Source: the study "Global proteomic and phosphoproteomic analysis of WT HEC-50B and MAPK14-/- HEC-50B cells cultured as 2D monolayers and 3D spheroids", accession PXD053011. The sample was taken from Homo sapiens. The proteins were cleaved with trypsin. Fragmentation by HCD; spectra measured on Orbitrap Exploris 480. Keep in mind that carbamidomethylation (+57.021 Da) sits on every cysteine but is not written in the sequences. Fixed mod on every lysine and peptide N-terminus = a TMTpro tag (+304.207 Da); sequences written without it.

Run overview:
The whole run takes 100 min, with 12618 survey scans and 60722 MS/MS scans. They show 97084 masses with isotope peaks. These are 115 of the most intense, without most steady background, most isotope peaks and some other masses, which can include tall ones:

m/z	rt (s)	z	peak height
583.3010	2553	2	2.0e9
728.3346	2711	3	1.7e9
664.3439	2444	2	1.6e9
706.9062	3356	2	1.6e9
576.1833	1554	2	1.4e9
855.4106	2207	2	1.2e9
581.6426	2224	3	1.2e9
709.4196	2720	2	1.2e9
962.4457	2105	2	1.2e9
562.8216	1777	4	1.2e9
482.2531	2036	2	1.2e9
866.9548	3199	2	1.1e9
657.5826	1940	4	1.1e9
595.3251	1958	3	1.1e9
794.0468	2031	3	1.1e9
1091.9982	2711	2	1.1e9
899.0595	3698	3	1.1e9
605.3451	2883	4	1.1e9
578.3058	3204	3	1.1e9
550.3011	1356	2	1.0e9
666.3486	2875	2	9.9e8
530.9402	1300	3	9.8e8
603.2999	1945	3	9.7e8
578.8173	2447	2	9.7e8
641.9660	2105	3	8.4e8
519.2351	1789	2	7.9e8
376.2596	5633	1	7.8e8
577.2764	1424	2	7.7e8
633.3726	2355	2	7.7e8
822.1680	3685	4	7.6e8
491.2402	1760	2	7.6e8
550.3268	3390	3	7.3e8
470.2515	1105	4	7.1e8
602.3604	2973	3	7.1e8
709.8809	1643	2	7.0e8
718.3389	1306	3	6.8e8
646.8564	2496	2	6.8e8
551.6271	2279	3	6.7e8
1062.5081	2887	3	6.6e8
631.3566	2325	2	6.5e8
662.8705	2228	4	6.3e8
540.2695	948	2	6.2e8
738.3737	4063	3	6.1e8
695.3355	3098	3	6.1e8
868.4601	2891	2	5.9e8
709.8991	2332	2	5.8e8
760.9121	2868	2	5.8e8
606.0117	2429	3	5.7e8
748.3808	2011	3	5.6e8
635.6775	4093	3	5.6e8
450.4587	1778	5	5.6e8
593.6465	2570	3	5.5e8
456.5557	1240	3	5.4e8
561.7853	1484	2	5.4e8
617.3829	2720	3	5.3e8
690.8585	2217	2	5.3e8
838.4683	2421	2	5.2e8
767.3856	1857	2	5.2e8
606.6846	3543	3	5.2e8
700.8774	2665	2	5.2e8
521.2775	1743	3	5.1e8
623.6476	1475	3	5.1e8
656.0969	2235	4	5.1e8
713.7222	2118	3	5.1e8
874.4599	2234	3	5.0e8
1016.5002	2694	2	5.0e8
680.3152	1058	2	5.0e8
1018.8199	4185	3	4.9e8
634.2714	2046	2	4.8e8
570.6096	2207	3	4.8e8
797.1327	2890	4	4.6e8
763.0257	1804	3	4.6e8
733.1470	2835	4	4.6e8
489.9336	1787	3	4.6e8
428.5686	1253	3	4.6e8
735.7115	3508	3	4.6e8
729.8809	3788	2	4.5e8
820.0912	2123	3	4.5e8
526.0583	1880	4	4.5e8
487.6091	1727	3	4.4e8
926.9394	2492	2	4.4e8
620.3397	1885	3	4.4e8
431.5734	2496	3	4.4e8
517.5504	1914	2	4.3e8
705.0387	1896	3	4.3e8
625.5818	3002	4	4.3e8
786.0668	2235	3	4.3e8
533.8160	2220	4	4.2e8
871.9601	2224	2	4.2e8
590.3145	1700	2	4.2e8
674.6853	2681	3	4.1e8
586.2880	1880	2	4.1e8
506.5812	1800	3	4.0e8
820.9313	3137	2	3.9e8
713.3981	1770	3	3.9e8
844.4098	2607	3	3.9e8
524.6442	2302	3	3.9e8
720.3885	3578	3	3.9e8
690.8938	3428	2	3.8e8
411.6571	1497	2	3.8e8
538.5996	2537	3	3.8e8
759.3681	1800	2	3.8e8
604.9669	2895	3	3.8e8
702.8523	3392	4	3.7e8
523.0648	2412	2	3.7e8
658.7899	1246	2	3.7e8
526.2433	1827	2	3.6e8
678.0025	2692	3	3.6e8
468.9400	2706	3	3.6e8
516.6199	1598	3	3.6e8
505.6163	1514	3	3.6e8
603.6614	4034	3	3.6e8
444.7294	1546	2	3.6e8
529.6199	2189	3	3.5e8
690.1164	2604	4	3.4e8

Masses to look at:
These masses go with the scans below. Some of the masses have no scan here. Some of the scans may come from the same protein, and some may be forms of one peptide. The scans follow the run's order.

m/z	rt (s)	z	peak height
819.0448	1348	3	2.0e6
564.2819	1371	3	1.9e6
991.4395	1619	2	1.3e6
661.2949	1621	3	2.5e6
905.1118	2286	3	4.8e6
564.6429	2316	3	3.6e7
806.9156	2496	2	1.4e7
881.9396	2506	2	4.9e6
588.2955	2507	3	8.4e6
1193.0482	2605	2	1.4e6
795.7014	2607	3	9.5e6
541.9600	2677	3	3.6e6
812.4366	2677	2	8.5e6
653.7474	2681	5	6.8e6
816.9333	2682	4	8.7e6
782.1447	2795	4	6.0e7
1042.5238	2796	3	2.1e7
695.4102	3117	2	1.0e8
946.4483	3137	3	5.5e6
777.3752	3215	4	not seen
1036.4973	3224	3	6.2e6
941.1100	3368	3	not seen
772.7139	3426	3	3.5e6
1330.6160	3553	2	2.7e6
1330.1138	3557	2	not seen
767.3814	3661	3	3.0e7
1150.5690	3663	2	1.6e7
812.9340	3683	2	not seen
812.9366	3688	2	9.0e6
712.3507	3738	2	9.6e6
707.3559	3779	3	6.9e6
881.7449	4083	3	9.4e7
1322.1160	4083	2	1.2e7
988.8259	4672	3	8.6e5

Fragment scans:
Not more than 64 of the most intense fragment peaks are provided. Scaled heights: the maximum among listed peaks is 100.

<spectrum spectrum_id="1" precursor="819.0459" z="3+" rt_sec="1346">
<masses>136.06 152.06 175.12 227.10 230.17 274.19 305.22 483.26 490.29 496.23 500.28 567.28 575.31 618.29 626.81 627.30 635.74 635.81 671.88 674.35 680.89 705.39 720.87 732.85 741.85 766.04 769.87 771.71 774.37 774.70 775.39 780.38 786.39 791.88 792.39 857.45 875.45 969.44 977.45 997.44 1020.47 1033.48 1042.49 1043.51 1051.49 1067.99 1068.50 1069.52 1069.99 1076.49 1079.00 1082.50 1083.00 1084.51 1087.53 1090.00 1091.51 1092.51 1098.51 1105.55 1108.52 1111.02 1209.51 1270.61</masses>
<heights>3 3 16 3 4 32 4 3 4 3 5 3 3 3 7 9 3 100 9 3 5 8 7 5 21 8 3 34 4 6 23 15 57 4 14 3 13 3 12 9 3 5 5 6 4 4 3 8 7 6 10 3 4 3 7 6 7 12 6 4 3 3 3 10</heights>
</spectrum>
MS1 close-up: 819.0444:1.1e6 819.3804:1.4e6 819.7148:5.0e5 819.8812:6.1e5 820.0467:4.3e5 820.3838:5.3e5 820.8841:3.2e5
Leading candidate: GQSQTS[+79.9663]PDHRSDTSSPEVR
Probability correct: 0.90
Runners-up: GQSQT[+79.9663]SPDHRSDTSSPEVR (prob. 0.05)
Positional isomers that this scan does not fully resolve.
Annotation, assuming the first: 175.12 y1; 227.10 int. PE; 274.19 y2; 305.22 whole tag; 483.26 y4-NH3; 490.29 b2; 496.23 int. DHRS; 500.28 y4; 567.28 y10++; 626.81 y11-H2O++; 627.30 y11-NH3++; 635.81 y11++; 674.35 y6; 705.39 b4; 732.85 y13-H2O++; 741.85 y13++; 775.39 y7; 786.39 p-H3PO4+++; 791.88 b12-H3PO4++; 875.45 b6-H3PO4; 977.45 y9; 1042.49 b17-H3PO4++; 1087.53 b8-H3PO4; 1270.61 y11

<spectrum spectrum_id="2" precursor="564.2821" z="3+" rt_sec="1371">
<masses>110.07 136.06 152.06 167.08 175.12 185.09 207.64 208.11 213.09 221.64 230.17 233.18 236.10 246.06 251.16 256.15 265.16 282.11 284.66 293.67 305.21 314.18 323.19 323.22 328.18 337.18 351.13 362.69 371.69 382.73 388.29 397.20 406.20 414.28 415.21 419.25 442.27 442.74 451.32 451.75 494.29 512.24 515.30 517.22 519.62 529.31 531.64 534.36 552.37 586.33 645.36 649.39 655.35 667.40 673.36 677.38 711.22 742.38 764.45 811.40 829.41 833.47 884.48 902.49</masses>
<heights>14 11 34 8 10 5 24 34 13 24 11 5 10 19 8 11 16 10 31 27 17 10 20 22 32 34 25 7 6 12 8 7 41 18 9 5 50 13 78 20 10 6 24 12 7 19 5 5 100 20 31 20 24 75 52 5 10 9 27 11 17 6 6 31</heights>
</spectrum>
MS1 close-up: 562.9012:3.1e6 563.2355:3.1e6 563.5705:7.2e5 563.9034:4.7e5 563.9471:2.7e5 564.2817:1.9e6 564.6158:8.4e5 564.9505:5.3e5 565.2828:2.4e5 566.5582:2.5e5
Leading candidate: HSGSSS[+79.9663]PDTK
Probability correct: 0.55
Runners-up: HSGSS[+79.9663]SPDTK (prob. 0.35); HSGS[+79.9663]SSPDTK (prob. 0.10)
Positional isomers that this scan does not fully resolve.
Annotation, assuming the first: 110.07 imm(H); 185.09 int. PD-CO; 213.09 int. PD; 221.64 b1++; 256.15 b2-H2O++; 265.16 b2++; 284.66 b3-H2O++; 293.67 b3++; 305.21 whole tag; 328.18 b4-H2O++; 337.18 b4++; 371.69 b5-H2O++; 382.73 y4++; 414.28 a1; 415.21 b6-H3PO4++; 442.27 b1; 451.32 y1; 529.31 b2; 534.36 y2-H2O; 552.37 y2; 586.33 b3; 645.36 a4; 649.39 y3-H2O; 655.35 b4-H2O; 667.40 y3; 673.36 b4; 742.38 b5-H2O; 764.45 y4; 829.41 b6-H3PO4; 833.47 y5-H3PO4

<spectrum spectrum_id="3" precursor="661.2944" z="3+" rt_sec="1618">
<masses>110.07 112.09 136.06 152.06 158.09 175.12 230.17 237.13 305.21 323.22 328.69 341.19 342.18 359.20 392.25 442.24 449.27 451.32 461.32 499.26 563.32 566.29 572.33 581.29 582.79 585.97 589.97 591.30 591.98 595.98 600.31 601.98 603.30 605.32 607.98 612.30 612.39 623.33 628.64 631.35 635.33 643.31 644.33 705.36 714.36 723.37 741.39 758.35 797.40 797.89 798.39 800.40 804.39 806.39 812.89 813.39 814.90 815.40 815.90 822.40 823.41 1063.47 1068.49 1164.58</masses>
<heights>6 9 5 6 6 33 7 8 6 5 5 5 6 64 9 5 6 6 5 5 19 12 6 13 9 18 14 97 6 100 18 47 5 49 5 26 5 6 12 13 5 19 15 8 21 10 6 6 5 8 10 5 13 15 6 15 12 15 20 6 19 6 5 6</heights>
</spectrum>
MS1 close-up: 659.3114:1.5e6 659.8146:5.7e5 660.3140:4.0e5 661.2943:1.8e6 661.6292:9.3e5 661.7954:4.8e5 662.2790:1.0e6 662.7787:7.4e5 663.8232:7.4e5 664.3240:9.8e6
Leading candidate: SGSS[+79.9663]PGLRDGSGT[+79.9663]PSR
Probability correct: 0.85
Runners-up: SGS[+79.9663]SPGLRDGSGT[+79.9663]PSR (prob. 0.10)
Positional isomers that this scan does not fully resolve.
Annotation, assuming the first: 112.09 imm(R-NH3); 158.09 y1-NH3; 175.12 y1; 305.21 whole tag; 341.19 y3-H2O; 342.18 y3-NH3; 359.20 y3; 392.25 b1; 442.24 y4-H3PO4; 449.27 b2; 499.26 y5-H3PO4; 591.30 y12-H3PO4++; 605.32 b4-H3PO4; 612.30 b9-H2O++; 628.64 p-H3PO4+++; 643.31 y7-H3PO4; 644.33 b11-H3PO4++; 758.35 y8-H3PO4

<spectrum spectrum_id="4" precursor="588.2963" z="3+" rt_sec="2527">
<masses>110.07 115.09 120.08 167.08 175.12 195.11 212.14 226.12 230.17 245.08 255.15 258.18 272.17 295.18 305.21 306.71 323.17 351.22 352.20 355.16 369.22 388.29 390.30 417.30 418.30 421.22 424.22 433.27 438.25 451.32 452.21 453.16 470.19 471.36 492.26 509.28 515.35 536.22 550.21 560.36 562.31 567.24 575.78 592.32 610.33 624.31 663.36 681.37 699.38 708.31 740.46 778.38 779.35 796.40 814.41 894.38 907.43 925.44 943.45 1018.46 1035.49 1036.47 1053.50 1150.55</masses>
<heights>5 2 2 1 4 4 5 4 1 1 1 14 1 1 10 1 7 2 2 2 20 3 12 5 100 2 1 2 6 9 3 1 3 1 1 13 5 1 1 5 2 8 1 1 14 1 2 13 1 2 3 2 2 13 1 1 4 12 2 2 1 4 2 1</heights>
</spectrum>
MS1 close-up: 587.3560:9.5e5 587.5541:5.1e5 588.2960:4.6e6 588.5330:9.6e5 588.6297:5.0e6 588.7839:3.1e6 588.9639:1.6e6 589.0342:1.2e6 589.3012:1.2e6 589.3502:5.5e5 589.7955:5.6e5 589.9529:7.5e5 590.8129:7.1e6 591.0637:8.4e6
Leading candidate: LPPQEDATAS[+79.9663]PPR
Probability correct: 0.99
Annotation: 175.12 y1; 195.11 int. PP; 226.12 int. PQ; 245.08 int. ED; 255.15 y2-NH3; 272.17 y2; 305.21 whole tag; 323.17 int. PPQ; 351.22 y3-H2O; 352.20 y3-NH3; 355.16 int. PQE; 369.22 y3; 390.30 a1; 418.30 b1; 438.25 y4-H3PO4; 452.21 int. PPQE; 470.19 int. PQED; 509.28 y5-H3PO4; 515.35 b2; 536.22 y4; 567.24 y10-H2O++; 575.78 y11-H3PO4++; 610.33 y6-H3PO4; 624.31 y12-H3PO4++; 681.37 y7-H3PO4; 708.31 y6; 740.46 b4; 779.35 y7; 796.40 y8-H3PO4; 894.38 y8; 925.44 y9-H3PO4; 1053.50 y10-H3PO4; 1150.55 y11-H3PO4

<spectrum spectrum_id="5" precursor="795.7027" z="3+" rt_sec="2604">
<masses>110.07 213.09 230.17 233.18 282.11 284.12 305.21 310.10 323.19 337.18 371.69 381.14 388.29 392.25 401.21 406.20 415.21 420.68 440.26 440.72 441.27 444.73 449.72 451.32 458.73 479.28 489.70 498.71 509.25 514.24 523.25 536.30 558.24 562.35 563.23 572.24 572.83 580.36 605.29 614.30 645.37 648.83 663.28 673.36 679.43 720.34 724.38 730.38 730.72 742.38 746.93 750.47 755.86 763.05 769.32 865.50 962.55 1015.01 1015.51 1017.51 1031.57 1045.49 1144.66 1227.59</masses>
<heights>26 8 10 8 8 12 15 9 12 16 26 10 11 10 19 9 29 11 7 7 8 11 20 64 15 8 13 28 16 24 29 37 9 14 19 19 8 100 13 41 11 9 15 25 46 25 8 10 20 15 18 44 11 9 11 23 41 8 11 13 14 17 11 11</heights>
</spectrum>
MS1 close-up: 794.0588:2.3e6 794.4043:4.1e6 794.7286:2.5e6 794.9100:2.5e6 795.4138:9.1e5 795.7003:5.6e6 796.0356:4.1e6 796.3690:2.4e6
Leading candidate: SSGHS[+79.9663]SSELS[+79.9663]PDAVEK
Probability correct: 0.98
Annotation: 110.07 imm(H); 213.09 int. PD; 284.12 int. PDA; 305.21 whole tag; 337.18 b4++; 371.69 b5-H3PO4++; 392.25 b1; 415.21 b6-H3PO4++; 420.68 b5++; 451.32 y1; 458.73 b7-H3PO4++; 479.28 b2; 498.71 b7-H2O++; 523.25 b8-H3PO4++; 536.30 b3; 562.35 y2-H2O; 563.23 b8-H2O++; 572.24 b8++; 572.83 y8-H3PO4++; 580.36 y2; 645.37 a4; 663.28 b10-H3PO4++; 673.36 b4; 679.43 y3; 724.38 y11-H3PO4++; 742.38 b5-H3PO4; 750.47 y4; 769.32 b12-H3PO4++; 865.50 y5; 962.55 y6; 1031.57 y7-H3PO4; 1045.49 b8-H3PO4; 1144.66 y8-H3PO4

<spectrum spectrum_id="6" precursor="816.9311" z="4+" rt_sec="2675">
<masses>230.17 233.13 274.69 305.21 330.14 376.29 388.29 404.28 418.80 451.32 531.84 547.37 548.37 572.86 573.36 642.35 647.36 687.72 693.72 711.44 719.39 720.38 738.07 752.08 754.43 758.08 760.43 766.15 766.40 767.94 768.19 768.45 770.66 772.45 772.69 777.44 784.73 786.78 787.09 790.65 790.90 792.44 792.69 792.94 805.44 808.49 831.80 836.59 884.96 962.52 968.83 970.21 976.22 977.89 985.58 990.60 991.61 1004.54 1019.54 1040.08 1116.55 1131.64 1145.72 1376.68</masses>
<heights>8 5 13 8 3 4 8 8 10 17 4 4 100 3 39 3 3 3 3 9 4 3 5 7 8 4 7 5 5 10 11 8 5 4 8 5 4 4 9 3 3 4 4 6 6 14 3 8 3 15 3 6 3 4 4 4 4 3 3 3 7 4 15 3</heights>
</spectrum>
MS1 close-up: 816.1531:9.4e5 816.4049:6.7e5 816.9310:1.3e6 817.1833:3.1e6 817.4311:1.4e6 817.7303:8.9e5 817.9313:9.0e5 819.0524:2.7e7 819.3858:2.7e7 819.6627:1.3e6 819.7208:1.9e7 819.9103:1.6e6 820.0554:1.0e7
Leading candidate: VKPET[+79.9663]PPRQSHSGSIS[+79.9663]PYPK
Probability correct: 0.90
Annotation: 274.69 y2++; 305.21 whole tag; 376.29 a1; 404.28 b1; 418.80 b2++; 451.32 y1; 531.84 b4++; 548.37 y2; 573.36 b5-H3PO4++; 711.44 y3; 792.44 p-H3PO4++++; 792.69 p-H3PO4++++ M+1; 792.94 p-H3PO4++++ M+2; 808.49 y4; 836.59 b2; 962.52 y15-H3PO4++; 1040.08 b14-H3PO4++; 1145.72 b5-H3PO4

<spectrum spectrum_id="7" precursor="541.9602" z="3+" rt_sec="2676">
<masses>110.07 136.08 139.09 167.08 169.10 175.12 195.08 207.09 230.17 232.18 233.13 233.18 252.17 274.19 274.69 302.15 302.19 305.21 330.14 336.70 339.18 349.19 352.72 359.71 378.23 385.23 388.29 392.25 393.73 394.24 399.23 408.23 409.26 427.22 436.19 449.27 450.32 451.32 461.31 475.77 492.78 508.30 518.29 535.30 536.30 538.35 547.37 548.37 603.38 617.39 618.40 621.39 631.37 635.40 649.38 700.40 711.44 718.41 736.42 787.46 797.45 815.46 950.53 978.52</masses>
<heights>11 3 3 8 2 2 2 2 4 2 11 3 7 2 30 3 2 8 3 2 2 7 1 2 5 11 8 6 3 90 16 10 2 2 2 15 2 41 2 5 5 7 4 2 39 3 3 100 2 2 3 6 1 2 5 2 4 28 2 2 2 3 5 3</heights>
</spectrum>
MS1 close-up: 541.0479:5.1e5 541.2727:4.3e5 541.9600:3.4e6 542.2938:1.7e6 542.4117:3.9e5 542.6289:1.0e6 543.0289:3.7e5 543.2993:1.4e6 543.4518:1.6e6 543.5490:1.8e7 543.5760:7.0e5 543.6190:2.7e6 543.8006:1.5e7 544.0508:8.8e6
Relative to scan 6, the neutral mass is about 1640.84 Da lighter. The peaks in common include scan 6's y1, y2, y2++ and y3.
Leading candidate: SGSIS[+79.9663]PYPK
Probability correct: 0.99
Annotation: 136.08 imm(Y); 274.69 y2++; 305.21 whole tag; 392.25 b1; 449.27 b2; 451.32 y1; 508.30 a3; 518.29 b3-H2O; 536.30 b3; 548.37 y2; 621.39 a4; 631.37 b4-H2O; 649.38 b4; 711.44 y3; 718.41 b5-H3PO4; 815.46 b6-H3PO4; 978.52 b7-H3PO4

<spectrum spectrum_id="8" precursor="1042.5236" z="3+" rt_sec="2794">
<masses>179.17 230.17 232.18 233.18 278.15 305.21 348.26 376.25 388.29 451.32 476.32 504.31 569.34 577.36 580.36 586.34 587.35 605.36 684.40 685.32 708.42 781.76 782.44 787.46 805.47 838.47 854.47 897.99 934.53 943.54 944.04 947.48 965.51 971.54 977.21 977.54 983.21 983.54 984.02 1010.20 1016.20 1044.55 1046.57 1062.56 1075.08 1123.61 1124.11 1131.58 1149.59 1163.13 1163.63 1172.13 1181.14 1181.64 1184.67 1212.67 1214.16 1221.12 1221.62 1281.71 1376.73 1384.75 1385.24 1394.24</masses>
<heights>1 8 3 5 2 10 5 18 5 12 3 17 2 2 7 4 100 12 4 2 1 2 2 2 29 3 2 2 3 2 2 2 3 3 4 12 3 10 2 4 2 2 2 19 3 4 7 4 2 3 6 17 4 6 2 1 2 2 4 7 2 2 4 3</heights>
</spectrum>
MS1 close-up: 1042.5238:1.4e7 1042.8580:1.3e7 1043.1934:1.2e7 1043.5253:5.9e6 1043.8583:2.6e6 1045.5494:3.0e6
Leading candidate: AQT[+79.9663]PPGPSLSGSKS[+79.9663]PCPQEK
Probability correct: 0.90
Runners-up: AQT[+79.9663]PPGPSLSGS[+79.9663]KSPCPQEK (prob. 0.05)
Positional isomers that this scan does not fully resolve.
Annotation, assuming the first: 305.21 whole tag; 348.26 a1; 376.25 b1; 451.32 y1; 476.32 a2; 504.31 b2; 577.36 int. GSK; 580.36 y2; 587.35 b3-H3PO4; 684.40 b4-H3PO4; 685.32 b3; 708.42 y3; 782.44 y8-H3PO4++; 787.46 y4-H2O; 805.47 y4; 838.47 b6-H3PO4; 854.47 y10-H3PO4++; 897.99 y11-H3PO4++; 965.51 y5; 1044.55 y6-H2O; 1046.57 y14-H3PO4++; 1062.56 y6; 1075.08 y15-H3PO4++; 1123.61 y16-H3PO4++; 1124.11 y16-H3PO4++ M+1; 1131.58 y7-H3PO4; 1172.13 y17-H3PO4++; 1221.12 y17++; 1221.62 y17++ M+1

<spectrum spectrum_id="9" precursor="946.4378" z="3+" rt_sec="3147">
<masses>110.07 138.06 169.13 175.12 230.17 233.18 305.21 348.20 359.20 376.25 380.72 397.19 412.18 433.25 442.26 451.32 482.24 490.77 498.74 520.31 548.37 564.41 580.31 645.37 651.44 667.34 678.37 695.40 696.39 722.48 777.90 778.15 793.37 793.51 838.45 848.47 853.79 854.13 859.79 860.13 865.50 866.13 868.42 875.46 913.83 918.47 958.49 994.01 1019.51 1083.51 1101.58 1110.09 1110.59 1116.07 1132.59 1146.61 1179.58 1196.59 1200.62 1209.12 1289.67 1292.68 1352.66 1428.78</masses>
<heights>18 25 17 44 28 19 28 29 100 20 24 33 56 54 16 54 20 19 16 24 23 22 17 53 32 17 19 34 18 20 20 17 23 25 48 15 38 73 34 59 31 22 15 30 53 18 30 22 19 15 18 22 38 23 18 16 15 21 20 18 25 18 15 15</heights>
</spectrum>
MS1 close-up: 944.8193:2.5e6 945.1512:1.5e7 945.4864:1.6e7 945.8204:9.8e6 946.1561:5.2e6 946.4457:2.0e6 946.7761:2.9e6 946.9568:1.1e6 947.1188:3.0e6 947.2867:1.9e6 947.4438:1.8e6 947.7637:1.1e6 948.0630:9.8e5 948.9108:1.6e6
Leading candidate: AGM[+15.9949]SSNQSISS[+79.9663]PVLDAVPRT[+79.9663]PSR
Probability correct: 0.75
Runners-up: AGM[+15.9949]SSNQSIS[+79.9663]SPVLDAVPRT[+79.9663]PSR (prob. 0.10)
Positional isomers that this scan does not fully resolve.
Annotation, assuming the first: 175.12 y1; 305.21 whole tag; 348.20 y6-H3PO4++; 359.20 y3; 376.25 b1; 397.19 y6++; 433.25 y8-H3PO4++; 482.24 y8++; 490.77 y9-H3PO4++; 580.31 b3; 645.37 y12-H3PO4++; 667.34 b4; 695.40 y6-H3PO4; 793.37 y6; 865.50 y8-H3PO4; 868.42 b6; 1019.51 b8-CH4SO; 1083.51 b8; 1132.59 b9-CH4SO; 1196.59 b9

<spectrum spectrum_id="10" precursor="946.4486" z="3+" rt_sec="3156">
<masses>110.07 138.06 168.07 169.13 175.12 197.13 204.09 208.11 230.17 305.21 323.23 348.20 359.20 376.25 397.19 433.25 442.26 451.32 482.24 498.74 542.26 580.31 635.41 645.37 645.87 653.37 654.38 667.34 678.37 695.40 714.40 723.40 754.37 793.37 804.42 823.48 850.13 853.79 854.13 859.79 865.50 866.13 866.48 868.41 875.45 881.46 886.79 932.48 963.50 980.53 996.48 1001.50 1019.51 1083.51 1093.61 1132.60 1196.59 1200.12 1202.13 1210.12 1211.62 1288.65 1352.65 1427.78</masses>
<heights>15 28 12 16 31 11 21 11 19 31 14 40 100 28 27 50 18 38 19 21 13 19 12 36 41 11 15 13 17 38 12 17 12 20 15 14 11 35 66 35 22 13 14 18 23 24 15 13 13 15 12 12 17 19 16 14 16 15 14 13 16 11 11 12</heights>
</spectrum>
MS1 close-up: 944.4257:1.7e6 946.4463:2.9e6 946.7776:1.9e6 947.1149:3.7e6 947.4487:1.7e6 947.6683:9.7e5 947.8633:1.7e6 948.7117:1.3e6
Leading candidate: AGM[+15.9949]SSNQSISS[+79.9663]PVLDAVPRT[+79.9663]PSR
Probability correct: 0.85
Runners-up: AGM[+15.9949]SSNQSIS[+79.9663]SPVLDAVPRT[+79.9663]PSR (prob. 0.10)
Positional isomers that this scan does not fully resolve.
Annotation, assuming the first: 169.13 int. PV-CO; 175.12 y1; 197.13 int. PV; 305.21 whole tag; 348.20 y6-H3PO4++; 359.20 y3; 376.25 b1; 397.19 y6++; 433.25 y8-H3PO4++; 482.24 y8++; 580.31 b3; 645.37 y12-H3PO4++; 645.87 y12-H3PO4++ M+1; 667.34 b4; 695.40 y6-H3PO4; 754.37 b5; 793.37 y6; 804.42 b6-CH4SO; 865.50 y8-H3PO4; 868.41 b6; 980.53 y9-H3PO4; 996.48 b7; 1019.51 b8-CH4SO; 1083.51 b8; 1093.61 y10-H3PO4; 1132.60 b9-CH4SO; 1196.59 b9; 1352.65 b11-H3PO4

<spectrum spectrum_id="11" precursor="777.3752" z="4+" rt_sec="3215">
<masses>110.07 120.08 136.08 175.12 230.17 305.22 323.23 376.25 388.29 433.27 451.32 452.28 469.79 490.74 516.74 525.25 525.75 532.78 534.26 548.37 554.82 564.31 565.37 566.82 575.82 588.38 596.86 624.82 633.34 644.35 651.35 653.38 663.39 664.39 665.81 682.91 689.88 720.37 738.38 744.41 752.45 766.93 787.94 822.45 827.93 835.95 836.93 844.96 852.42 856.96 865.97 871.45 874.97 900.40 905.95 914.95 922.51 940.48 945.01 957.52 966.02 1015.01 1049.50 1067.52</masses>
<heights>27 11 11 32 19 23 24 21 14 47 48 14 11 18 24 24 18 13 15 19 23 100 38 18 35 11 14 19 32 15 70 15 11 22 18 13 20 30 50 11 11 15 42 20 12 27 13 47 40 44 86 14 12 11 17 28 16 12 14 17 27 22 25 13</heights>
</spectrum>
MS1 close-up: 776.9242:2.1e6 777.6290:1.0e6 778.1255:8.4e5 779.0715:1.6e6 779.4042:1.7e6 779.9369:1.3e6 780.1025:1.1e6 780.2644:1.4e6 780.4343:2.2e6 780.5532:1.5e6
Leading candidate: AGMSSNQSISS[+79.9663]PVLDAVPRT[+79.9663]PSRER
Probability correct: 0.85
Runners-up: AGMSSNQSISS[+79.9663]PVLDAVPRTPS[+79.9663]RER (prob. 0.10)
Positional isomers that this scan does not fully resolve.
Annotation, assuming the first: 175.12 y1; 305.22 whole tag; 376.25 b1; 433.27 b2; 564.31 b3; 575.82 y10-H3PO4++; 624.82 y10++; 633.34 b4-H2O; 644.35 y5; 651.35 b4; 689.88 y12-H3PO4++; 720.37 b5-H2O; 738.38 b5; 787.94 y14-H3PO4++; 827.93 y14-H2O++; 836.93 y14++; 852.42 b6; 871.45 y15-H3PO4++; 914.95 y16-H3PO4++; 1015.01 y18-H3PO4++; 1049.50 b8-H2O; 1067.52 b8

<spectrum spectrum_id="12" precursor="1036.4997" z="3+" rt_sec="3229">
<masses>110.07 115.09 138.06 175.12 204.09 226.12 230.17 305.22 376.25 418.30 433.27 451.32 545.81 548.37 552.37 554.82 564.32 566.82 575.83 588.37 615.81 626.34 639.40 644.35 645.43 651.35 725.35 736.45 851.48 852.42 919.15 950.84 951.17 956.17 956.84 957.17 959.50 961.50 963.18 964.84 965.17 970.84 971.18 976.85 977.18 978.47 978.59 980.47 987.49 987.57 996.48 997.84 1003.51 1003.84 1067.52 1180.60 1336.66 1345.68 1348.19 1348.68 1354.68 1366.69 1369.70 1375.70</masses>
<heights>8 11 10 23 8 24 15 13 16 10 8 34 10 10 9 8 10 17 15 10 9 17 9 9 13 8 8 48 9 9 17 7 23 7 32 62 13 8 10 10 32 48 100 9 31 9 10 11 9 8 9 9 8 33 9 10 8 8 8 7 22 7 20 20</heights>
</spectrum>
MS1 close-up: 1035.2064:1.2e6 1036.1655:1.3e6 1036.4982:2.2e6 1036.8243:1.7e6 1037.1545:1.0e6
Leading candidate: AGMSSNQSISS[+79.9663]PVLDAVPRT[+79.9663]PSRER at M+1
Probability correct: 0.45
Runners-up: AGMSSNQSISSPVLDAVPRT[+79.9663]PS[+79.9663]RER at M+1 (prob. 0.20); AGMSSNQSISS[+79.9663]PVLDAVPRTPS[+79.9663]RER at M+1 (prob. 0.15); AGMSSNQSIS[+79.9663]SPVLDAVPRT[+79.9663]PSRER at M+1 (prob. 0.10)
Positional isomers that this scan does not fully resolve.
Annotation, assuming the first: 175.12 y1; 305.22 whole tag; 376.25 b1; 433.27 b2; 564.32 b3; 575.83 y10-H3PO4++; 615.81 y10-H2O++; 626.34 y5-H2O; 644.35 y5; 651.35 b4; 852.42 b6; 980.47 b7; 1003.51 p-H3PO4+++; 1003.84 p-H3PO4+++ M+1; 1067.52 b8; 1180.60 b9; 1336.66 b11-H3PO4

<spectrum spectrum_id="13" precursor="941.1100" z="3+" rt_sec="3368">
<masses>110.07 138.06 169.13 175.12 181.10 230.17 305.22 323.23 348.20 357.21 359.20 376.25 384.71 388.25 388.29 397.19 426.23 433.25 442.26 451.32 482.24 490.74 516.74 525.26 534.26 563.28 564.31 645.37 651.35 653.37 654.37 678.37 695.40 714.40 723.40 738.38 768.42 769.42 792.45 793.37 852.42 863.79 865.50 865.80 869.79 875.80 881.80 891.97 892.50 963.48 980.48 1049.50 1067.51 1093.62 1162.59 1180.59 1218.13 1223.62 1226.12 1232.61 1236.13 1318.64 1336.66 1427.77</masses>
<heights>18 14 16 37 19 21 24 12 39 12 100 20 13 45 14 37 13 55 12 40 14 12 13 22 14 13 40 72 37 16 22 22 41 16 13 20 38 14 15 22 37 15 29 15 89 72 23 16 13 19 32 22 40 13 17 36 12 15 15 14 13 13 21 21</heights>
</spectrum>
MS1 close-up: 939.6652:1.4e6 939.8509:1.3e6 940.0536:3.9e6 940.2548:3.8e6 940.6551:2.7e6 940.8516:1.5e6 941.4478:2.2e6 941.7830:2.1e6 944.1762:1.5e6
Compared with scan 10, the neutral mass is about 16.02 Da lighter. The peaks in common include scan 10's b1, y1, y3, y6, y6++ and y8++. Shifted by that mass: that scan's b7 to 980.48, b8 to 1067.51, b9 to 1180.59.
Leading candidate: AGMSSNQSISS[+79.9663]PVLDAVPRT[+79.9663]PSR
Probability correct: 0.85
Runners-up: AGMSSNQSIS[+79.9663]SPVLDAVPRT[+79.9663]PSR (prob. 0.05)
Positional isomers that this scan does not fully resolve.
Annotation, assuming the first: 175.12 y1; 305.22 whole tag; 348.20 y6-H3PO4++; 359.20 y3; 376.25 b1; 397.19 y6++; 433.25 y8-H3PO4++; 482.24 y8++; 564.31 b3; 645.37 y12-H3PO4++; 651.35 b4; 695.40 y6-H3PO4; 738.38 b5; 793.37 y6; 852.42 b6; 865.50 y8-H3PO4; 963.48 y8; 980.48 b7; 1049.50 b8-H2O; 1067.51 b8; 1093.62 y10-H3PO4; 1162.59 b9-H2O; 1180.59 b9; 1336.66 b11-H3PO4

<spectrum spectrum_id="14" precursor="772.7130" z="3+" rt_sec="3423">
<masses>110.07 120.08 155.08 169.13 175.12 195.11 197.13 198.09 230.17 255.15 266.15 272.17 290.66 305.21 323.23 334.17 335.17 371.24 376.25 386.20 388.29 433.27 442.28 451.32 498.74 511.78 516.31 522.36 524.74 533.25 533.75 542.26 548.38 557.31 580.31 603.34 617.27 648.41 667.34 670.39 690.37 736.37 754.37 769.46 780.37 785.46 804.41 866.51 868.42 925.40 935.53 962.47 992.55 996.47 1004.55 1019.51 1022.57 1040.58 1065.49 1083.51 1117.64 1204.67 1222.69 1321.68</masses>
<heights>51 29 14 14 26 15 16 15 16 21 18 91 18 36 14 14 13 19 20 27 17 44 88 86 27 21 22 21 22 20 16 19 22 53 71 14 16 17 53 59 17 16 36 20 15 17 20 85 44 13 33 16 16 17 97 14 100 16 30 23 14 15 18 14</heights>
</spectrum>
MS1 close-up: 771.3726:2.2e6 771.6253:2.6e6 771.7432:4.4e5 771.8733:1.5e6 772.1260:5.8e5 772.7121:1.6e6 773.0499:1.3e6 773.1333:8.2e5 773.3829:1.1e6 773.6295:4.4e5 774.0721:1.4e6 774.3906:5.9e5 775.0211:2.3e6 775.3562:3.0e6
Compared with scan 10, this peptide measures about 521.21 Da lighter. Recurring here: that scan's b1, b3, b4, b5, b6, b7, b8 and y1.
Leading candidate: AGM[+15.9949]SSNQSISS[+79.9663]PVLDAVPR
Probability correct: 0.95
Annotation: 169.13 int. PV-CO; 175.12 y1; 197.13 int. PV; 255.15 y2-NH3; 272.17 y2; 305.21 whole tag; 371.24 y3; 376.25 b1; 433.27 b2; 442.28 y4; 511.78 y10-H3PO4++; 516.31 b3-CH4SO; 557.31 y5; 580.31 b3; 603.34 b4-CH4SO; 667.34 b4; 670.39 y6; 690.37 b5-CH4SO; 736.37 b5-H2O; 754.37 b5; 769.46 y7; 804.41 b6-CH4SO; 866.51 y8; 868.42 b6; 935.53 y9-H3PO4; 996.47 b7; 1019.51 b8-CH4SO; 1022.57 y10-H3PO4; 1065.49 b8-H2O; 1083.51 b8; 1222.69 y12-H3PO4

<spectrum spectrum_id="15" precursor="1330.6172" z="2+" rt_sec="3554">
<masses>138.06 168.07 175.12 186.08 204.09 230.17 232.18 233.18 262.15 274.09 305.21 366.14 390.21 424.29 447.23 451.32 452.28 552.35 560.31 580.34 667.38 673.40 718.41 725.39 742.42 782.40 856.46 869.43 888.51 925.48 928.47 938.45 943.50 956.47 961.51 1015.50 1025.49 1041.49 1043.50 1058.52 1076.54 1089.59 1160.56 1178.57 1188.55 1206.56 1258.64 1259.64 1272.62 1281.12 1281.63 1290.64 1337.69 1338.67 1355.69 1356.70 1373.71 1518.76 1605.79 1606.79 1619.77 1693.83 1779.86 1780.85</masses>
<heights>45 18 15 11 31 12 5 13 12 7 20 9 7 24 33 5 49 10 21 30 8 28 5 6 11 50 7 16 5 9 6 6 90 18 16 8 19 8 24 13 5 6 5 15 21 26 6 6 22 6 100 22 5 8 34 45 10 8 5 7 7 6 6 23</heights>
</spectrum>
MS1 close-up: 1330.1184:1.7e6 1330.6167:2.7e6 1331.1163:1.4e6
Leading candidate: FQSDSSSYPTVDSNS[+79.9663]LLGQSR at M+1
Probability correct: 0.98
Annotation: 175.12 y1; 262.15 y2; 305.21 whole tag; 390.21 y3; 424.29 a1; 447.23 y4; 452.28 b1; 552.35 a2; 560.31 y5; 580.34 b2; 667.38 b3; 673.40 y6; 742.42 y7-H3PO4; 782.40 b4; 856.46 y8-H3PO4; 869.43 b5; 928.47 a6; 938.45 b6-H2O; 943.50 y9-H3PO4; 956.47 b6; 1015.50 a7; 1025.49 b7-H2O; 1043.50 b7; 1058.52 y10-H3PO4; 1178.57 a8; 1188.55 b8-H2O; 1206.56 b8; 1258.64 y12-H3PO4; 1259.64 y12-H3PO4 M+1; 1281.12 p-H3PO4++; 1281.63 p-H3PO4++ M+1; 1355.69 y13-H3PO4; 1356.70 y13-H3PO4 M+1; 1518.76 y14-H3PO4; 1605.79 y15-H3PO4; 1606.79 y15-H3PO4 M+1; 1779.86 y17-H3PO4; 1780.85 y17-H3PO4 M+1

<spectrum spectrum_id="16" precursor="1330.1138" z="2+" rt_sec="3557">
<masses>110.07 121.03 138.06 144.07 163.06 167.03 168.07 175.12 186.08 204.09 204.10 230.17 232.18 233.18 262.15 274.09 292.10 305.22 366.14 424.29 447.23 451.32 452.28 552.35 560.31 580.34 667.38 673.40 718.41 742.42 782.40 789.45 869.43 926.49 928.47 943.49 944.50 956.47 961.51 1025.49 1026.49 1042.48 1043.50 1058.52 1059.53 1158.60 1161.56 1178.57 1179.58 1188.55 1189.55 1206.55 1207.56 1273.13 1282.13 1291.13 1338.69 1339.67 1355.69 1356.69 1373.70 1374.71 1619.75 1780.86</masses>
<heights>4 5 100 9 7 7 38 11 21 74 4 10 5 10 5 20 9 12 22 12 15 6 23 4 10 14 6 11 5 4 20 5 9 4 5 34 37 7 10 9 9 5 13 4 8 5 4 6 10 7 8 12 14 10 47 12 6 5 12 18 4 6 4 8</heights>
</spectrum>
Leading candidate: FQSDSSSYPTVDSNS[+79.9663]LLGQSR
Probability correct: 0.85
Runners-up: FQSDSSSYPTVDS[+79.9663]NSLLGQSR (prob. 0.10)
Positional isomers that this scan does not fully resolve.
Annotation, assuming the first: 175.12 y1; 262.15 y2; 305.22 whole tag; 424.29 a1; 447.23 y4; 452.28 b1; 552.35 a2; 560.31 y5; 580.34 b2; 667.38 b3; 673.40 y6; 742.42 y7-H3PO4; 782.40 b4; 869.43 b5; 928.47 a6; 943.49 y9-H3PO4; 944.50 y9-H3PO4 M+1; 956.47 b6; 1025.49 b7-H2O; 1026.49 b7-H2O M+1; 1043.50 b7; 1058.52 y10-H3PO4; 1178.57 a8; 1188.55 b8-H2O; 1189.55 b8-H2O M+1; 1206.55 b8; 1207.56 b8 M+1; 1355.69 y13-H3PO4; 1356.69 y13-H3PO4 M+1

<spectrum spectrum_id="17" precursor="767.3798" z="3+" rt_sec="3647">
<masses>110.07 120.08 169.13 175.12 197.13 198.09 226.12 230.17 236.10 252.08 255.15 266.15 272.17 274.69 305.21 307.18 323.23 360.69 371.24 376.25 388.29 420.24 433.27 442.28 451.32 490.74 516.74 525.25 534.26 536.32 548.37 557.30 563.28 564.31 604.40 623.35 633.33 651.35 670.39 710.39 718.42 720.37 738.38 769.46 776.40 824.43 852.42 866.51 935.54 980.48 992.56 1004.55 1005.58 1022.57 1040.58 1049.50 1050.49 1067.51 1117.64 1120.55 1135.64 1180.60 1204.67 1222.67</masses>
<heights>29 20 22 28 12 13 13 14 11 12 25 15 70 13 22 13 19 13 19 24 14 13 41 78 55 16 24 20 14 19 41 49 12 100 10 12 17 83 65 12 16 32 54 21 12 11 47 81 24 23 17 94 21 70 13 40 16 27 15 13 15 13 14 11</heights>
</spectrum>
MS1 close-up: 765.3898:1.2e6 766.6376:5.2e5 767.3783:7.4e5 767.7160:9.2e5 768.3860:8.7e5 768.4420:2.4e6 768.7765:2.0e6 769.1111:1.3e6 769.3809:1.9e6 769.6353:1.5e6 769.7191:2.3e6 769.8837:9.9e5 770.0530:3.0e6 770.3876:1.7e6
Relative to scan 14, this peptide measures about 16.00 Da lighter. The peaks in common include that scan's y1, y2, y3, y4, y5, y6, y7 and y8. Shifted by that mass: that scan's b3 to 564.31, b4 to 651.35, b5 to 738.38, b6 to 852.42, b7 to 980.48.
Leading candidate: AGMSSNQSISS[+79.9663]PVLDAVPR
Probability correct: 0.95
Annotation: 169.13 int. PV-CO; 175.12 y1; 197.13 int. PV; 255.15 y2-NH3; 272.17 y2; 305.21 whole tag; 371.24 y3; 376.25 b1; 433.27 b2; 442.28 y4; 536.32 a3; 557.30 y5; 564.31 b3; 623.35 a4; 633.33 b4-H2O; 651.35 b4; 670.39 y6; 710.39 a5; 720.37 b5-H2O; 738.38 b5; 769.46 y7; 776.40 y15-H3PO4++; 824.43 a6; 852.42 b6; 866.51 y8; 935.54 y9-H3PO4; 980.48 b7; 1022.57 y10-H3PO4; 1049.50 b8-H2O; 1050.49 b8-NH3; 1067.51 b8; 1120.55 y10; 1135.64 y11-H3PO4; 1180.60 b9; 1222.67 y12-H3PO4

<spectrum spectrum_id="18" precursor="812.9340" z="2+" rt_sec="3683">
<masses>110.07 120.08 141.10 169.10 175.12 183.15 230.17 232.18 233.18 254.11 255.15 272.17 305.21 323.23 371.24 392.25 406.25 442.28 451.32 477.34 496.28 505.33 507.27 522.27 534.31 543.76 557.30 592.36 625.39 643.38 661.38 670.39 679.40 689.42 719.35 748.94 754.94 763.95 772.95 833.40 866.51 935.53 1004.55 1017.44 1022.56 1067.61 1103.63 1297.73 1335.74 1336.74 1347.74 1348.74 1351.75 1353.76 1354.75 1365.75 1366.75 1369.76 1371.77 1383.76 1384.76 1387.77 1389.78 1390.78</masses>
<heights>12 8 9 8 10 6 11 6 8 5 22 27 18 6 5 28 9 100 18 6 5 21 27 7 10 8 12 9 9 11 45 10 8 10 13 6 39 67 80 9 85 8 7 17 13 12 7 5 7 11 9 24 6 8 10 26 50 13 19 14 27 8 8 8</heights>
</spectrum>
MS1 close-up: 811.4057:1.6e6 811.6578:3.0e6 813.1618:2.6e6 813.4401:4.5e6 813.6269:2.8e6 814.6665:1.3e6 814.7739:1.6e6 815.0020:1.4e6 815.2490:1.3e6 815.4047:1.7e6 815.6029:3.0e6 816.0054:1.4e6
Relative to scan 17, the neutral mass is about 675.26 Da lighter. The peaks in common include that scan's y1, y2, y3, y4, y5, y6 and y8. Shifted by that mass: scan 17's b8 to 392.25 (b1 here), b9 to 505.33 (b2 here).
Leading candidate: SISS[+79.9663]PVLDAVPR
Probability correct: 0.99
Annotation: 175.12 y1; 255.15 y2-NH3; 272.17 y2; 305.21 whole tag; 371.24 y3; 392.25 b1; 442.28 y4; 477.34 a2; 496.28 int. PVLDA; 505.33 b2; 557.30 y5; 592.36 b3; 661.38 b4-H3PO4; 670.39 y6; 763.95 p-H3PO4++; 866.51 y8; 935.53 y9-H3PO4; 1022.56 y10-H3PO4

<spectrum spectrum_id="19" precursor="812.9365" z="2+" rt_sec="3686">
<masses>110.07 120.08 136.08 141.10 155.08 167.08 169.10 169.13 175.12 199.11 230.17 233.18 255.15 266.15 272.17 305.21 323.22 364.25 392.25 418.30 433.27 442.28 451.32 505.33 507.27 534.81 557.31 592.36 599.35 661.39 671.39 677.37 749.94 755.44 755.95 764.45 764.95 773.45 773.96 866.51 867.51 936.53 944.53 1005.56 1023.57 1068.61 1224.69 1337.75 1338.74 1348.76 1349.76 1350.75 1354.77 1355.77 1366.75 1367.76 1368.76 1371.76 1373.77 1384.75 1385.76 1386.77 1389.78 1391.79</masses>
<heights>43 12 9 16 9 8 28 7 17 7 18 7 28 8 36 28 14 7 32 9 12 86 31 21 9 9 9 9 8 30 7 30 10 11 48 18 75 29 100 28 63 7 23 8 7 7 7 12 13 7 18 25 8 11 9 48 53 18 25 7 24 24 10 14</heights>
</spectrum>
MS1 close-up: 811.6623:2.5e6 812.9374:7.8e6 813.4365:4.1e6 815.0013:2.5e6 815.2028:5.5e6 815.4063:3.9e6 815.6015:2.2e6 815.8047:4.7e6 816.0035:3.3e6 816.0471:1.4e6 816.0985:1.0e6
Same precursor as scan 18 and at about the same time. Recurring here: scan 18's b1, b2, b3, y1, y2, y4, y5 and y8.
Leading candidate: SISS[+79.9663]PVLDAVPR
Probability correct: 0.98
Annotation: 175.12 y1; 255.15 y2-NH3; 272.17 y2; 305.21 whole tag; 364.25 a1; 392.25 b1; 442.28 y4; 505.33 b2; 557.31 y5; 592.36 b3; 661.39 b4-H3PO4; 866.51 y8

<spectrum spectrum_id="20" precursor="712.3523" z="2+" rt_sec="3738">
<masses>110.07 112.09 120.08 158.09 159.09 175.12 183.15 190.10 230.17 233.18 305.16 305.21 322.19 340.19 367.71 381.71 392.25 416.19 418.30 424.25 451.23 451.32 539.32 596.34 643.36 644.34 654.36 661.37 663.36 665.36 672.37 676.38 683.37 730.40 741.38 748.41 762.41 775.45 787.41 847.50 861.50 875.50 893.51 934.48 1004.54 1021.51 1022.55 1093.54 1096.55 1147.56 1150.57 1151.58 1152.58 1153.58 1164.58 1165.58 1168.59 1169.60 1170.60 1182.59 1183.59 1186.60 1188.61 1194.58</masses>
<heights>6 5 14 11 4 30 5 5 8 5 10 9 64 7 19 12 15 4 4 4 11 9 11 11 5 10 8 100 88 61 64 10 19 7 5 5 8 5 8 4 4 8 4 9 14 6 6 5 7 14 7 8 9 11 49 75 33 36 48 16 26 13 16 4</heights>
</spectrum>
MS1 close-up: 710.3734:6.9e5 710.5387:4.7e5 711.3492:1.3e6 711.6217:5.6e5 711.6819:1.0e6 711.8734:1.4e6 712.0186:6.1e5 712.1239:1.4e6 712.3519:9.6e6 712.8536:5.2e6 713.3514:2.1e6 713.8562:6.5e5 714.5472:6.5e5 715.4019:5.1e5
Leading candidate: SFGS[+79.9663]PLEFR
Probability correct: 0.99
Annotation: 112.09 imm(R-NH3); 120.08 imm(F); 158.09 y1-NH3; 175.12 y1; 305.16 y2-NH3; 305.21 whole tag; 322.19 y2; 340.19 int. PLE; 392.25 b1; 451.23 y3; 539.32 b2; 596.34 b3; 643.36 y5-H2O; 644.34 y5-NH3; 661.37 y5; 663.36 p-H3PO4++; 665.36 b4-H3PO4; 730.40 y6-H3PO4; 762.41 b5-H3PO4; 787.41 y7-H3PO4; 875.50 b6-H3PO4; 934.48 y8-H3PO4; 1004.54 b7-H3PO4

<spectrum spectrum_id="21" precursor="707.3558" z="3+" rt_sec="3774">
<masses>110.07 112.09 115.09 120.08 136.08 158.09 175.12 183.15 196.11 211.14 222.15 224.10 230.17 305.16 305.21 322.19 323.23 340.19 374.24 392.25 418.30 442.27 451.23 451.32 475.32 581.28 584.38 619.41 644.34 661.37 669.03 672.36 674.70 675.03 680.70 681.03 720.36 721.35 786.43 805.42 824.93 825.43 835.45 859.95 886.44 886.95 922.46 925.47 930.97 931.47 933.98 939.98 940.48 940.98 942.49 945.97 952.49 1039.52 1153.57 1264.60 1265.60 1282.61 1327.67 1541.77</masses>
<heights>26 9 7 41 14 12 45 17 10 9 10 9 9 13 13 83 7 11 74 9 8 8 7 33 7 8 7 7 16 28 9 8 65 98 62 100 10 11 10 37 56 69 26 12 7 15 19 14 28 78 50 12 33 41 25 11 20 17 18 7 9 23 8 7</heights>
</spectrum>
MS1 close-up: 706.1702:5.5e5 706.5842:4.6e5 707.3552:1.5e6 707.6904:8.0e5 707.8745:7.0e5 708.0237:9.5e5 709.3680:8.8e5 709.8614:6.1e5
Compared with scan 20, the neutral mass is about 696.36 Da heavier. The peaks in common include that scan's y1, y2, y3 and y5.
Leading candidate: S[+79.9663]PLRENSFGSPLEFR
Probability correct: 0.99
Annotation: 112.09 imm(R-NH3); 120.08 imm(F); 158.09 y1-NH3; 175.12 y1; 305.16 y2-NH3; 305.21 whole tag; 322.19 y2; 340.19 int. PLE; 451.23 y3; 584.38 b3-H3PO4; 644.34 y5-NH3; 661.37 y5; 674.70 p-H3PO4+++; 675.03 p-H3PO4+++ M+1; 721.35 b10-H2O++; 786.43 b12-H3PO4++; 805.42 y7; 824.93 y14++; 825.43 y14++ M+1; 952.49 y8; 1039.52 y9; 1153.57 y10; 1264.60 y11-H2O; 1265.60 y11-H2O M+1; 1282.61 y11

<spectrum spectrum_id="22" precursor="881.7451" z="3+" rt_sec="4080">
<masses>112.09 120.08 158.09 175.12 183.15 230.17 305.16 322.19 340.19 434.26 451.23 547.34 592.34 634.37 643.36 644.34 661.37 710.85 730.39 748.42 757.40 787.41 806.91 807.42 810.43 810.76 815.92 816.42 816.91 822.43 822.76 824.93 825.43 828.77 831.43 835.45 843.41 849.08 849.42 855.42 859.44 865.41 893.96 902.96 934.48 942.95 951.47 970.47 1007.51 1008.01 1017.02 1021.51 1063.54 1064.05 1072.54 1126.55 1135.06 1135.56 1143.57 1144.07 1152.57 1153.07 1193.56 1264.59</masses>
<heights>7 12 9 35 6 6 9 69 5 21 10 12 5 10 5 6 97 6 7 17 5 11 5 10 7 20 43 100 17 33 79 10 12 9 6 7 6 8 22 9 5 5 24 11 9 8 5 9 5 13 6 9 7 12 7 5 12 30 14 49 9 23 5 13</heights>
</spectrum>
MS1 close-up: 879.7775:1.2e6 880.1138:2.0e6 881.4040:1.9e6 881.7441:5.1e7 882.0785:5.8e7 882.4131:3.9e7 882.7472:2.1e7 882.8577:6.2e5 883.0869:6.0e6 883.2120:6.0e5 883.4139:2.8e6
Relative to scan 21, the neutral mass is about 523.17 Da heavier. The peaks in common include scan 21's y1, y2, y3 and y5.
Leading candidate: ELSNS[+79.9663]PLRENSFGS[+79.9663]PLEFR
Probability correct: 0.99
Annotation: 112.09 imm(R-NH3); 120.08 imm(F); 158.09 y1-NH3; 175.12 y1; 305.16 y2-NH3; 322.19 y2; 340.19 int. PLE; 434.26 b1; 451.23 y3; 547.34 b2; 592.34 b8-H3PO4++; 634.37 b3; 643.36 y5-H2O; 644.34 y5-NH3; 661.37 y5; 710.85 y12-H3PO4++; 748.42 b4; 757.40 b11-H3PO4++; 787.41 y7-H3PO4; 815.92 y14-H3PO4++; 849.08 p-H3PO4+++; 849.42 p-H3PO4+++ M+1; 859.44 b13-H3PO4++; 934.48 y8-H3PO4; 942.95 b14-H3PO4++; 1021.51 y9-H3PO4; 1135.56 y10-H3PO4; 1264.59 y11-H3PO4

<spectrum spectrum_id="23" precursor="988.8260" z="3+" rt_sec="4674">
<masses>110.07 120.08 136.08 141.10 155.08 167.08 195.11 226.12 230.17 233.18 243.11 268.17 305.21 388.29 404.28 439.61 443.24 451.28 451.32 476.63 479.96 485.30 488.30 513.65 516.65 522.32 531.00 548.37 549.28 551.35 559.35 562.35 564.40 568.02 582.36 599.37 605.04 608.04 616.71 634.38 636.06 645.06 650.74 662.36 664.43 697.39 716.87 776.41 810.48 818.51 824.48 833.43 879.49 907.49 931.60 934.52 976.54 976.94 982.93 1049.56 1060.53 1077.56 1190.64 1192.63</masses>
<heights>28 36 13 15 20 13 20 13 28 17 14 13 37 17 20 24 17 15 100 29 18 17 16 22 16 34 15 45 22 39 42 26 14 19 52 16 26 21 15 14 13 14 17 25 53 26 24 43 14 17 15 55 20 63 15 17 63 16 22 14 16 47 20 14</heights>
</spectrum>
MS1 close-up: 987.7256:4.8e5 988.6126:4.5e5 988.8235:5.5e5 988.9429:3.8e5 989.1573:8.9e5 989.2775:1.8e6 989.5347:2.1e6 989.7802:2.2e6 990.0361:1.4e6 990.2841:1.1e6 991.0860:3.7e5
Leading candidate: EDLNGPFLNQLETDPS[+79.9663]LDMK
Probability correct: 0.99
Annotation: 120.08 imm(F); 305.21 whole tag; 451.32 y1; 549.28 b2; 582.36 y2; 634.38 a3; 662.36 b3; 697.39 y3; 776.41 b4; 810.48 y4; 833.43 b5; 879.49 y5-H3PO4; 976.54 y6-H3PO4; 1049.56 a7; 1060.53 b7-NH3; 1077.56 b7; 1190.64 b8; 1192.63 y8-H3PO4

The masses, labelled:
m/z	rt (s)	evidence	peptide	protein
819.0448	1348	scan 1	GQSQTS[+79.9663]PDHRSDTSSPEVR (site uncertain)	SRRM2
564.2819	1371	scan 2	HSGSSS[+79.9663]PDTK (site uncertain)	SRRM2
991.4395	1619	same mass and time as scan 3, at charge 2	SGSS[+79.9663]PGLRDGSGT[+79.9663]PSR (site uncertain)	SRRM2
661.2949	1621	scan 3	SGSS[+79.9663]PGLRDGSGT[+79.9663]PSR (site uncertain)	SRRM2
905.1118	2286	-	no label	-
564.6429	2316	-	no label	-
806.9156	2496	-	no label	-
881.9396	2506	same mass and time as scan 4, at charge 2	LPPQEDATAS[+79.9663]PPR	SRRM2
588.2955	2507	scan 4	LPPQEDATAS[+79.9663]PPR	SRRM2
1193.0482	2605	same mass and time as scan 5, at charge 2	SSGHS[+79.9663]SSELS[+79.9663]PDAVEK	SRRM2
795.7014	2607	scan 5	SSGHS[+79.9663]SSELS[+79.9663]PDAVEK	SRRM2
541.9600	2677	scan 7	SGSIS[+79.9663]PYPK	SRRM2
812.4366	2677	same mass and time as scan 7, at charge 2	SGSIS[+79.9663]PYPK	SRRM2
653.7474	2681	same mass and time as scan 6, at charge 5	VKPET[+79.9663]PPRQSHSGSIS[+79.9663]PYPK	SRRM2
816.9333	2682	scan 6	VKPET[+79.9663]PPRQSHSGSIS[+79.9663]PYPK	SRRM2
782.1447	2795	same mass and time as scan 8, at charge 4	AQT[+79.9663]PPGPSLSGSKS[+79.9663]PCPQEK (site uncertain)	SRRM2
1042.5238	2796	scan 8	AQT[+79.9663]PPGPSLSGSKS[+79.9663]PCPQEK (site uncertain)	SRRM2
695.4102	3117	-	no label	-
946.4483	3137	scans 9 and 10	AGM[+15.9949]SSNQSISS[+79.9663]PVLDAVPRT[+79.9663]PSR (site uncertain)	SRRM2
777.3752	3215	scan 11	AGMSSNQSISS[+79.9663]PVLDAVPRT[+79.9663]PSRER (site uncertain)	SRRM2
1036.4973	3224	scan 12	AGMSSNQSISS[+79.9663]PVLDAVPRT[+79.9663]PSRER at M+1 (site uncertain)	SRRM2
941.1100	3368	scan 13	AGMSSNQSISS[+79.9663]PVLDAVPRT[+79.9663]PSR (site uncertain)	SRRM2
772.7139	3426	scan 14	AGM[+15.9949]SSNQSISS[+79.9663]PVLDAVPR	SRRM2
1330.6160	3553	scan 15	FQSDSSSYPTVDSNS[+79.9663]LLGQSR at M+1	SRRM2
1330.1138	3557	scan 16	FQSDSSSYPTVDSNS[+79.9663]LLGQSR (site uncertain)	SRRM2
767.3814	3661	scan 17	AGMSSNQSISS[+79.9663]PVLDAVPR	SRRM2
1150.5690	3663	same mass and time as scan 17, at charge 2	AGMSSNQSISS[+79.9663]PVLDAVPR	SRRM2
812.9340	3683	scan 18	SISS[+79.9663]PVLDAVPR	SRRM2
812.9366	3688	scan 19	SISS[+79.9663]PVLDAVPR	SRRM2
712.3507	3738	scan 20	SFGS[+79.9663]PLEFR	SRRM2
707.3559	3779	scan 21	S[+79.9663]PLRENSFGSPLEFR	SRRM2
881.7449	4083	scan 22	ELSNS[+79.9663]PLRENSFGS[+79.9663]PLEFR	SRRM2
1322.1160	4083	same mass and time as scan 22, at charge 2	ELSNS[+79.9663]PLRENSFGS[+79.9663]PLEFR	SRRM2
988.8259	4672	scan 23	EDLNGPFLNQLETDPS[+79.9663]LDMK	SRRM2

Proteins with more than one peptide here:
- Scans 1, 2, 3, 4, 5, 6, 7, 8, 9, 10, 11, 12, 13, 14, 15, 16, 17, 18, 19, 20, 21, 22 and 23: 17 peptides of Serine/arginine repetitive matrix protein 2 (SRRM2, Q9UQ35). These scans cover residues 969-998, 1001-1020, 1059-1077, 1138-1158, 1170-1182, 1316-1334, 1353-1372, 1378-1418 and 1441-1456 of its 2752 residues.